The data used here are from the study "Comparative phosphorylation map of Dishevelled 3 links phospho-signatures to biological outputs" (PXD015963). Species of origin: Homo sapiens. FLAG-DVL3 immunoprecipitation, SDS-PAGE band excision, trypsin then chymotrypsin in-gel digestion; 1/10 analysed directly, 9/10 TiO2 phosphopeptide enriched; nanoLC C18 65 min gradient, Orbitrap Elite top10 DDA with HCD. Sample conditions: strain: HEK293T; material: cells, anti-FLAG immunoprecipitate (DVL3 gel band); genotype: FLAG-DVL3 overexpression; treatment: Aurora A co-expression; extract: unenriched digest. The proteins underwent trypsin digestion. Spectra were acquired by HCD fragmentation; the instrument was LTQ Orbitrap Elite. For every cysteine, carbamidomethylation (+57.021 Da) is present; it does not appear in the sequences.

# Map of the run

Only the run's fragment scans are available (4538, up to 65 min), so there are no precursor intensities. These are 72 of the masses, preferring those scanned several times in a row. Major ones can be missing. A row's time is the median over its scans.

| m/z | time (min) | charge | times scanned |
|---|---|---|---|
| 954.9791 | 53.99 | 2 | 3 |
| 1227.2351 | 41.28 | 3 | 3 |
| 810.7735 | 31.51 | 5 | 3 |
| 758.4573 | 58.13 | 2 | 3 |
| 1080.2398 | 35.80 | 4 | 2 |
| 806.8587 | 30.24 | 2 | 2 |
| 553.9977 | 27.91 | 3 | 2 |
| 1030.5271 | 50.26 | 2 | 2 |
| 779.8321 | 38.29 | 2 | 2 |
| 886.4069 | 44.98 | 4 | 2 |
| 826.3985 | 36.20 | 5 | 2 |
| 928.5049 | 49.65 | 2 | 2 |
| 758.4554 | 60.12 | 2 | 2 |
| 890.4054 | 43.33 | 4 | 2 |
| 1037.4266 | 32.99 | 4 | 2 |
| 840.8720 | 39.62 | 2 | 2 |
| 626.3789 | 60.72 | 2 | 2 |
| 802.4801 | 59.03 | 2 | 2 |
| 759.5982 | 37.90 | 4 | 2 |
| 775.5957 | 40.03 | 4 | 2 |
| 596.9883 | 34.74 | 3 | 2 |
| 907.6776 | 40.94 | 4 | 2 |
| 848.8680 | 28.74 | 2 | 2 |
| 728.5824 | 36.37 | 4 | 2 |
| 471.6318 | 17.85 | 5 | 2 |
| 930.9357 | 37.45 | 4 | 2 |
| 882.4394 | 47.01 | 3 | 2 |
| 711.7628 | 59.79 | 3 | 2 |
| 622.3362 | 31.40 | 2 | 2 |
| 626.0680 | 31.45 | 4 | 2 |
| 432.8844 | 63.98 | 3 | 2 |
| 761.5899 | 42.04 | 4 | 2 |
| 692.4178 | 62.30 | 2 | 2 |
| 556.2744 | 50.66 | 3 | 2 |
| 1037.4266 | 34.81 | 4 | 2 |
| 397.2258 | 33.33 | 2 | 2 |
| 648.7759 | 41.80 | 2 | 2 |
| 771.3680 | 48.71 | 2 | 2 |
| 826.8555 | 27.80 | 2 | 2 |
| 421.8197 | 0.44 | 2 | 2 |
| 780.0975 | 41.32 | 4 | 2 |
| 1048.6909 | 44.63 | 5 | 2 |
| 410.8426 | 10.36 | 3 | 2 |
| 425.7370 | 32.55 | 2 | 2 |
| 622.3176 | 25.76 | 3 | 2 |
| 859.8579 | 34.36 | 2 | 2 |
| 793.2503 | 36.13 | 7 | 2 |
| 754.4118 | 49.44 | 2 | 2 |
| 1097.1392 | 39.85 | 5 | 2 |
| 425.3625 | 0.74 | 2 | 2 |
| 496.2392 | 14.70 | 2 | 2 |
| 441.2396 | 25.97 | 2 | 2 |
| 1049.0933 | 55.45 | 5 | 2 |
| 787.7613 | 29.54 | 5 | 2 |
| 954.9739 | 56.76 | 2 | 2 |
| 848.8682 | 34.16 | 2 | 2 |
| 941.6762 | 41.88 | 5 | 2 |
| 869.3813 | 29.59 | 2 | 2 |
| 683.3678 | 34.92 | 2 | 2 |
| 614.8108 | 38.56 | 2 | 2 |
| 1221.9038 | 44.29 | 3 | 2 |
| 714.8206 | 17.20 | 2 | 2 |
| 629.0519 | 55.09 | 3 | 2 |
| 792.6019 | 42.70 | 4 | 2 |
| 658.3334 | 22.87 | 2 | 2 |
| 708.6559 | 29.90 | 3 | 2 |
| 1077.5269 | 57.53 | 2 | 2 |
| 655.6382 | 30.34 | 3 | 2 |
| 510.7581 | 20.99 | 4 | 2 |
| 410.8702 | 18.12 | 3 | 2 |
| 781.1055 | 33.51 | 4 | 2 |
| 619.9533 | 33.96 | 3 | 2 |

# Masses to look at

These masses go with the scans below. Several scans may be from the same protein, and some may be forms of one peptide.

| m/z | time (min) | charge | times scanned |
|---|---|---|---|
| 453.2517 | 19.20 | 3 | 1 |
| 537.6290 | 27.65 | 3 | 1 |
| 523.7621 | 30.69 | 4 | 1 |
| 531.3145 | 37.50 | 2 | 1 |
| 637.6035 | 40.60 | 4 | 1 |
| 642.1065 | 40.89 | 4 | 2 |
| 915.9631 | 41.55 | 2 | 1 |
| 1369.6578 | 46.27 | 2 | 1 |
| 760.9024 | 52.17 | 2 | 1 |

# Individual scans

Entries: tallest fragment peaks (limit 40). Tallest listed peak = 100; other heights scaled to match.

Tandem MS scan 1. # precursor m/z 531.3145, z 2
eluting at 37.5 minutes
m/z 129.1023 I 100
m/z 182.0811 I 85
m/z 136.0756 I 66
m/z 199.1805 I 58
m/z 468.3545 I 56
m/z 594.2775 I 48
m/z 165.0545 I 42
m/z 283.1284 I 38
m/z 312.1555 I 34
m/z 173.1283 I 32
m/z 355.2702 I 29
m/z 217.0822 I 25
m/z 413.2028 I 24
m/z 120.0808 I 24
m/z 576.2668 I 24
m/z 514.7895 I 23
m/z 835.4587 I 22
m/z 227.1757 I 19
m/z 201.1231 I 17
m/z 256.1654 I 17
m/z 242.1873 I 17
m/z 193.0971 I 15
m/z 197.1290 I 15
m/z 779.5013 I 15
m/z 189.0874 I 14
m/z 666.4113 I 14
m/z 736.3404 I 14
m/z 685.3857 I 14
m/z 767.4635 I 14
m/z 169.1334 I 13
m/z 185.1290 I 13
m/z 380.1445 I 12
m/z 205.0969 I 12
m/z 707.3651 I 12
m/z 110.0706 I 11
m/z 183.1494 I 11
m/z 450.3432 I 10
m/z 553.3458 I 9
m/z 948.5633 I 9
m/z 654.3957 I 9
Marked peaks: 182.08 (y1 +Y) | 283.13 (y2 +T) | 594.28 (y5 +PVD) | 707.37 (y6 +I) | 835.46 (y7 +K) | 227.18 (b2 +LL) | 355.27 (b3 +K) | 468.35 (b4 +I) | 779.50 (b7 +PVD) | 380.14 (y3-H2O) | 576.27 (y5-H2O) | 450.34 (b4-H2O) | 199.18 (a2) | 169.13 (PV-CO internal) | 189.09 (DT-CO internal) | 197.13 (PV internal) | 217.08 (DT internal) | 242.19 (LK internal) | 312.16 (PVD internal) | 413.20 (PVDT internal) | 136.08 (imm. Y)
Potential peptides: {"LLKIPVDTY": 0.99}
Source protein: Vacuolar protein sorting-associated protein 35 (VPS35, Q96QK1)

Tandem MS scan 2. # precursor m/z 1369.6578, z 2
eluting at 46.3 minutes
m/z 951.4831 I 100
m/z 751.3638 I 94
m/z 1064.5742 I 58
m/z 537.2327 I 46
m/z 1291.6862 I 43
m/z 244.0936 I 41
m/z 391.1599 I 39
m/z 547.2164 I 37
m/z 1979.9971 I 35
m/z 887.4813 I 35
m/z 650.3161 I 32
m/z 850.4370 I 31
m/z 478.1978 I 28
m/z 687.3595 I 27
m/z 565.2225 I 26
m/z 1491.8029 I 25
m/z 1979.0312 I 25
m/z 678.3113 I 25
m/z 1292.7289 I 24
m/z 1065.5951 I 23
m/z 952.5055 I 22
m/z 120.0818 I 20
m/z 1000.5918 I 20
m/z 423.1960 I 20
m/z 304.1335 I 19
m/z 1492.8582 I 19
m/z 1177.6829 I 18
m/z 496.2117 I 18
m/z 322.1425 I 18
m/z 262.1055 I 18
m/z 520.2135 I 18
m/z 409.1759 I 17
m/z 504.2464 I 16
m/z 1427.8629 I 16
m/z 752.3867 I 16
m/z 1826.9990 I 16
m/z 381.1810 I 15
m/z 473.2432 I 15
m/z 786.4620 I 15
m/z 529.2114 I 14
Marked peaks: 423.20 (y3 +M(+15.99)EK) | 537.23 (y4 +N) | 650.32 (y5 +L) | 751.36 (y6 +T) | 850.44 (y7 +V) | 951.48 (y8 +T) | 1064.57 (y9 +I) | 1291.69 (y11 +NI) | 1491.80 (y13 +SL) | 262.11 (b3 +SSS) | 409.18 (b4 +F) | 496.21 (b5 +S) | 520.21 (y4-NH3) | 887.48 (y8-CH4SO) | 244.09 (b3-H2O) | 391.16 (b4-H2O) | 478.20 (b5-H2O) | 565.22 (b6-H2O) | 678.31 (b7-H2O) | 381.18 (a4) | 322.14 (SSF internal) | 120.08 (imm. F)
Potential peptides: {"SSSFSSITDSTM(+15.99)SLNIITVTLNM(+15.99)EK": 0.99}
Source protein: Segment polarity protein dishevelled homolog DVL-3 (DVL3, Q92997)

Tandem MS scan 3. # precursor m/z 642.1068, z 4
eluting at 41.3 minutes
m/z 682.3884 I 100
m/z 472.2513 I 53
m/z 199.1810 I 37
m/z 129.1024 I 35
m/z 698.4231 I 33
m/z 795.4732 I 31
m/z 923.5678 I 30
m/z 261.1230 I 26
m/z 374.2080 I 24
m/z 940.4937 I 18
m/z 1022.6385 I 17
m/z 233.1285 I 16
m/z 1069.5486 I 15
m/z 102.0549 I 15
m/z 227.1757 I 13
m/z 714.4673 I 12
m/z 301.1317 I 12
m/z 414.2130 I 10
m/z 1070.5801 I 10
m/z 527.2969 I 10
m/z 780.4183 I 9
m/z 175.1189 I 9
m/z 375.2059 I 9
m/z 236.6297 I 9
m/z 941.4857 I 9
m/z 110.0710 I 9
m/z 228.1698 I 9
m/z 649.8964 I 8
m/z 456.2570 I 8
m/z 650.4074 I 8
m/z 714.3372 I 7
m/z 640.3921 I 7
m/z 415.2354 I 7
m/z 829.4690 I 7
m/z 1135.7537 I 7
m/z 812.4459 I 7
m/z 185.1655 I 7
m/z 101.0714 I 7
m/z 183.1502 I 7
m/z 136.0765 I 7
Marked peaks: 175.12 (y1 +R) | 472.25 (y4 +PAE) | 236.63 (y4 2+) | 682.39 (y6 +PL) | 795.47 (y7 +L) | 923.57 (y8 +K) | 1022.64 (y9 +V) | 649.90 (y11 2+ +YL) | 698.42 (y12 2+ +P) | 780.42 (y20 3+) | 227.18 (b2 +II) | 527.30 (b4 +YH) | 940.49 (b8) | 199.18 (a2) | 228.17 (VK internal) | 233.13 (PY-CO internal) | 261.12 (PY internal) | 301.13 (YH internal) | 374.21 (PYL internal) | 414.21 (IYH internal) | 101.07 (imm. Q) | 102.05 (imm. E) | 110.07 (imm. H) | 136.08 (imm. Y)
Potential peptides: {"IIYHLDGQETPYLVKLPLPAER": 0.99}
Source protein: Segment polarity protein dishevelled homolog DVL-3 (DVL3, Q92997)

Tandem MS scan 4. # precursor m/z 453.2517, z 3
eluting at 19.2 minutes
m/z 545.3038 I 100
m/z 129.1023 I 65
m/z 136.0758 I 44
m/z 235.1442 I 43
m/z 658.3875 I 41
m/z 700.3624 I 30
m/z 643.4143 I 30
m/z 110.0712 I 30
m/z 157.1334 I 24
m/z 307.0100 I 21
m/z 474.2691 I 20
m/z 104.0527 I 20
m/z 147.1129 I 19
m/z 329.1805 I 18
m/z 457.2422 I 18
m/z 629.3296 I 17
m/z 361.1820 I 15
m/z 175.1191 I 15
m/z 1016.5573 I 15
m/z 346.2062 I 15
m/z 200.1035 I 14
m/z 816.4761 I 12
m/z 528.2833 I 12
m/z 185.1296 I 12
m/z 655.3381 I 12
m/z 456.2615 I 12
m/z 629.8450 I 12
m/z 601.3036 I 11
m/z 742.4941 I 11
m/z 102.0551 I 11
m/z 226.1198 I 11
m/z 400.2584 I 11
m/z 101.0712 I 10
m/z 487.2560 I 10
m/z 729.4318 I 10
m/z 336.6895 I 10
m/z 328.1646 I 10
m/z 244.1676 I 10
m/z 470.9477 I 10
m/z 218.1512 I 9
Marked peaks: 147.11 (y1 +K) | 218.15 (y2 +A) | 346.21 (y3 +Q) | 474.27 (y4 +Q) | 545.30 (y5 +A) | 658.39 (y6 +L) | 729.43 (y7 +A) | 1016.56 (y10 +AES) | 629.85 (y12 2+ +NK) | 629.33 (b6) | 700.36 (b7 +A) | 129.10 (y1-H2O) | 329.18 (y3-NH3) | 456.26 (y4-H2O) | 457.24 (y4-NH3) | 528.28 (y5-NH3) | 157.13 (AL-CO internal) | 185.13 (AL internal) | 200.10 (AQ internal) | 328.16 (AQQ internal) | 101.07 (imm. Q) | 102.06 (imm. E)
Potential peptides: {"VNKAESALAQQAK": 0.99}
Source protein: Kinesin-like protein KIF2C (KIF2C, Q99661)

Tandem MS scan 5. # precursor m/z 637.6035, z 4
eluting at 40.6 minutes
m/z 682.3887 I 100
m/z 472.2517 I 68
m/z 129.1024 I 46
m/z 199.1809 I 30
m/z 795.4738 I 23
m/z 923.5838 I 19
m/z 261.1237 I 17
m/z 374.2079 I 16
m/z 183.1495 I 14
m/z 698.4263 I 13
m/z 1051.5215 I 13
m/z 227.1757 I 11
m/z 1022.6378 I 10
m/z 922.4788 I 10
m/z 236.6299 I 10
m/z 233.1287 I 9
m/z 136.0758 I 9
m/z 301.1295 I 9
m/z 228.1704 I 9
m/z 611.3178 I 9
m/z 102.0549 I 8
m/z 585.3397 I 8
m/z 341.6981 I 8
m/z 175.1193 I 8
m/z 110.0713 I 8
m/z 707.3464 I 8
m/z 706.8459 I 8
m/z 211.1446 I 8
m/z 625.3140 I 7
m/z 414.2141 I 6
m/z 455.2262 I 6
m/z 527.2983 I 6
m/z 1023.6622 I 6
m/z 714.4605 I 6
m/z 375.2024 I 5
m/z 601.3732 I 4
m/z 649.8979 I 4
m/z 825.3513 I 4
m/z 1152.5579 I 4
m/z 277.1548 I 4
Relative to scan 3, this peptide measures about 18.01 Da lighter. The peaks in common include that scan's y1, y4, y4 2+, y6, y7, y9, y11 2+ and y12 2+. Shifted by that mass: that scan's b8 to 922.48.
Marked peaks: 175.12 (y1 +R) | 375.20 (y3 +AE) | 472.25 (y4 +P) | 236.63 (y4 2+) | 585.34 (y5 +L) | 682.39 (y6 +P) | 341.70 (y6 2+) | 795.47 (y7 +L) | 1022.64 (y9 +VK) | 649.90 (y11 2+ +YL) | 698.43 (y12 2+ +P) | 227.18 (b2 +II) | 527.30 (b4 +YH) | 922.48 (b8) | 1051.52 (b9 +E) | 625.31 (b11 2+ +TP) | 706.85 (b12 2+ +Y) | 455.23 (y4-NH3) | 199.18 (a2) | 183.15 (LP-CO internal) | 211.14 (LP internal) | 228.17 (VK internal) | 233.13 (PY-CO internal) | 261.12 (PY internal) | 277.15 (IY internal) | 301.13 (YH internal) | 374.21 (PYL internal) | 414.21 (IYH internal) | 601.37 (PYLVK internal) | 714.46 (PYLVKL internal) | 102.05 (imm. E) | 110.07 (imm. H) | 136.08 (imm. Y) | 707.35 (b12 2+ iso1)
Potential peptides: {"IIYHLD(-18.01)GQETPYLVKLPLPAER": 0.75, "IIYHLDGQE(-18.01)TPYLVKLPLPAER": 0.10, "other": 0.15}
Source protein: Segment polarity protein dishevelled homolog DVL-3 (DVL3, Q92997)

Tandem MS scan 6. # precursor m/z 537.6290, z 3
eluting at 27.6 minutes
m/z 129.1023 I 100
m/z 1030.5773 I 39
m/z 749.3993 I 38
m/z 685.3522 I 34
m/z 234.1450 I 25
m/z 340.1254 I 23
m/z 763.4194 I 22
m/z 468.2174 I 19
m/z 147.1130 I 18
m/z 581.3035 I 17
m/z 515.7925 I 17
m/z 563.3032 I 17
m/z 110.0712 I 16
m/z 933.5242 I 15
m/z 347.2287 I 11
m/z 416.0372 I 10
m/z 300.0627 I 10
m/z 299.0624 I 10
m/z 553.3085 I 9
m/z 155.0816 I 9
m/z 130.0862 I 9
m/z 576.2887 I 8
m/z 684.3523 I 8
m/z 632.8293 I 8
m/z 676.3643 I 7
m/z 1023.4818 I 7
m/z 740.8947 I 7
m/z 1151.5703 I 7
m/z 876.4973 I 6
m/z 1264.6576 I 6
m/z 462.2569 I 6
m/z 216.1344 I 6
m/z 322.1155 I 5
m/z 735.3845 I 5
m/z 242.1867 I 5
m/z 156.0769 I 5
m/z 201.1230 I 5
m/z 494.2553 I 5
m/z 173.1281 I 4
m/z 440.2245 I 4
Marked peaks: 147.11 (y1 +K) | 234.15 (y2 +S) | 347.23 (y3 +L) | 462.26 (y4 +D) | 563.30 (y5 +T) | 763.42 (y7 +SI) | 876.50 (y8 +I) | 933.52 (y9 +G) | 1030.58 (y10 +P) | 515.79 (y10 2+) | 685.35 (y13 2+ +SDH) | 749.40 (y14 2+ +K) | 242.19 (b2 +IK) | 581.30 (b5 +SDH) | 735.38 (b7 +PG) | 1264.66 (b12) | 632.83 (b12 2+) | 129.10 (y1-H2O) | 130.09 (y1-NH3) | 216.13 (y2-H2O) | 553.31 (a5) | 155.08 (PG internal) | 173.13 (IS-CO internal) | 201.12 (IS internal) | 322.12 (SDH-H2O internal) | 340.13 (SDH internal) | 468.22 (KSDH internal) | 110.07 (imm. H)
Potential peptides: {"IKSDHPGISITDLSK": 0.99}
Source protein: FACT complex subunit SSRP1 (SSRP1, Q08945)

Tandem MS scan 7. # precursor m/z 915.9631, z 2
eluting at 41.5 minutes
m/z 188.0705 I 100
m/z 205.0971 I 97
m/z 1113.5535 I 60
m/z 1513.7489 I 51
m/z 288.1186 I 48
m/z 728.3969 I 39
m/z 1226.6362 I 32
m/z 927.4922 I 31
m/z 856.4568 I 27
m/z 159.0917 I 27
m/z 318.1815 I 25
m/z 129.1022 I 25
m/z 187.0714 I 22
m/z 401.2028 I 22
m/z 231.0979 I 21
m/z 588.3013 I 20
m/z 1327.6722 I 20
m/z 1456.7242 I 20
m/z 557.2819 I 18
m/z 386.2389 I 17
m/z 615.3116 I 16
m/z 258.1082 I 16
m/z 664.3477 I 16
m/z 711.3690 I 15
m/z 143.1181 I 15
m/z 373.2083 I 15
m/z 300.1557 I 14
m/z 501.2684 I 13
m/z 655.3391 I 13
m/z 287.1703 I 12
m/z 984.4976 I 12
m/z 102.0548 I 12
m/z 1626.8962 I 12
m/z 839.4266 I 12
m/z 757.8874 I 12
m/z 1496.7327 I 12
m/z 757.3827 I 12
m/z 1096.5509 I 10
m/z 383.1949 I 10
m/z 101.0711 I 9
Marked peaks: 205.10 (y1 +W) | 318.18 (y2 +I) | 287.17 (b3 +TGK) | 386.24 (b4 +V) | 501.27 (b5 +D) | 615.31 (b6 +N) | 728.40 (b7 +I) | 856.46 (b8 +Q) | 927.49 (b9 +A) | 984.50 (b10 +G) | 1113.55 (b11 +E) | 557.28 (b11 2+) | 1226.64 (b12 +L) | 1327.67 (b13 +T) | 664.35 (b13 2+) | 1456.72 (b14 +E) | 1513.75 (b15 +G) | 757.38 (b15 2+) | 711.37 (b7-NH3) | 839.43 (b8-NH3) | 655.34 (b13-H2O 2+) | 1496.73 (b15-NH3) | 187.07 (GE internal) | 231.10 (TE internal) | 258.11 (AGE internal) | 288.12 (TEG internal) | 300.16 (GEL internal) | 401.20 (GELT internal) | 101.07 (imm. Q) | 102.05 (imm. E) | 159.09 (imm. W) | 757.89 (b15 2+ iso1)
Potential peptides: {"TGKVDNIQAGELTEGIW": 0.99}
Source protein: FACT complex subunit SSRP1 (SSRP1, Q08945)

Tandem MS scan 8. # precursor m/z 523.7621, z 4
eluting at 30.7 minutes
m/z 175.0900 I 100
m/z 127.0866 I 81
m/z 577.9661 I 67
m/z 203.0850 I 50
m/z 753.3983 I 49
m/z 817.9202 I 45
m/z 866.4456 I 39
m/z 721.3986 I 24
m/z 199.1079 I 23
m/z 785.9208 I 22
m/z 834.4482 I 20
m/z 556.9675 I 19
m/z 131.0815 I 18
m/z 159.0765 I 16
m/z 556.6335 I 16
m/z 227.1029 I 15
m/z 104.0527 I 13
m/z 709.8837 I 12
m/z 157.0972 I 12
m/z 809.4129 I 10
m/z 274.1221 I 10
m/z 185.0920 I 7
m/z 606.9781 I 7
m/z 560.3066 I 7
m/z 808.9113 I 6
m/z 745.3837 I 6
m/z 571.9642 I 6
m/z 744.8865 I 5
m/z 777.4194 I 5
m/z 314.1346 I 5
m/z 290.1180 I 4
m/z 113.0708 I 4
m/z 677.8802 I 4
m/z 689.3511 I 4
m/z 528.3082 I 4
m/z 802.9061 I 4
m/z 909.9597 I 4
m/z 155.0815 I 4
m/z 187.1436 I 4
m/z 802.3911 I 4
Marked peaks: 560.31 (y8 2+) | 709.88 (y11 2+ +GLE) | 753.40 (y12 2+ +S) | 817.92 (y13 2+ +E) | 866.45 (y14 2+ +P) | 577.97 (y14 3+) | 909.96 (y15 2+ +S) | 606.98 (y15 3+) | 203.09 (b2 +AM) | 274.12 (b3 +A) | 528.31 (y8-CH4SO 2+) | 677.88 (y11-CH4SO 2+) | 721.40 (y12-CH4SO 2+) | 744.89 (y12-NH3 2+) | 785.92 (y13-CH4SO 2+) | 808.91 (y13-H2O 2+) | 809.41 (y13-NH3 2+) | 834.45 (y14-CH4SO 2+) | 175.09 (a2) | 131.08 (AS-CO internal) | 157.10 (SP-CO internal) | 159.08 (AS internal) | 185.09 (SP internal) | 199.11 (PE-CO internal) | 227.10 (PE internal) | 290.12 (MAS internal) | 314.13 (SPE internal) | 104.05 (imm. M) | 745.38 (y12-NH3 2+ iso1)
Potential peptides: {"AMASPESGLEVRDRM(+15.99)WLK": 0.90}
Source protein: Segment polarity protein dishevelled homolog DVL-3 (DVL3, Q92997)

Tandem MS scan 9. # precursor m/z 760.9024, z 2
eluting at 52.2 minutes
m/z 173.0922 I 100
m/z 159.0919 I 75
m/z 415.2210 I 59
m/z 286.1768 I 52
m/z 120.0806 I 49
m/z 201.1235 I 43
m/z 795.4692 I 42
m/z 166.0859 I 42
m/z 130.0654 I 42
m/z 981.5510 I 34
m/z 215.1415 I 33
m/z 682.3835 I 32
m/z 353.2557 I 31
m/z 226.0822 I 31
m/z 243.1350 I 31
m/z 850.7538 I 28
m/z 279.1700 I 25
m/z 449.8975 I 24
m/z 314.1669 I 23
Marked peaks: 166.09 (y1 +F) | 279.17 (y2 +L) | 173.09 (b2 +TA) | 286.18 (b3 +I) | 415.22 (b4 +E) | 682.38 (b7 +LGP) | 795.47 (b8 +L) | 981.55 (b9 +W) | 201.12 (SL internal) | 215.14 (IE-CO internal) | 243.14 (IE internal) | 120.08 (imm. F) | 159.09 (imm. W)
Potential peptides: {"TAIELGPLWSSSLF": 0.99}
Source protein: tRNA (guanine(27)-N(2))-dimethyltransferase (TRMT1L, Q7Z2T5)

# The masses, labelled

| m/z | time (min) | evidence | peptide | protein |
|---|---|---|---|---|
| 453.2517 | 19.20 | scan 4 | VNKAESALAQQAK | KIF2C |
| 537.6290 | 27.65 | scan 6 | IKSDHPGISITDLSK | SSRP1 |
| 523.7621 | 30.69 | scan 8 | AMASPESGLEVRDRM(+15.99)WLK | DVL3 |
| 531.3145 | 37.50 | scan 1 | LLKIPVDTY | VPS35 |
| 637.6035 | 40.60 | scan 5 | IIYHLD(-18.01)GQETPYLVKLPLPAER (site uncertain) | DVL3 |
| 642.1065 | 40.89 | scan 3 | IIYHLDGQETPYLVKLPLPAER | DVL3 |
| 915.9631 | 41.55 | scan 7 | TGKVDNIQAGELTEGIW | SSRP1 |
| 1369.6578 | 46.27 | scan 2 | SSSFSSITDSTM(+15.99)SLNIITVTLNM(+15.99)EK | DVL3 |
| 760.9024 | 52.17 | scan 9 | TAIELGPLWSSSLF | TRMT1L |

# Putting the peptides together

- Scans 2, 3, 5 and 8: 3 peptides of Segment polarity protein dishevelled homolog DVL-3 (DVL3, Q92997). These scans cover residues 6-27, 232-256 and 418-435 of its 716 residues.
- Scans 6 and 7: 2 peptides of FACT complex subunit SSRP1 (SSRP1, Q08945). These scans cover residues 37-53 and 565-579 of its 709 residues.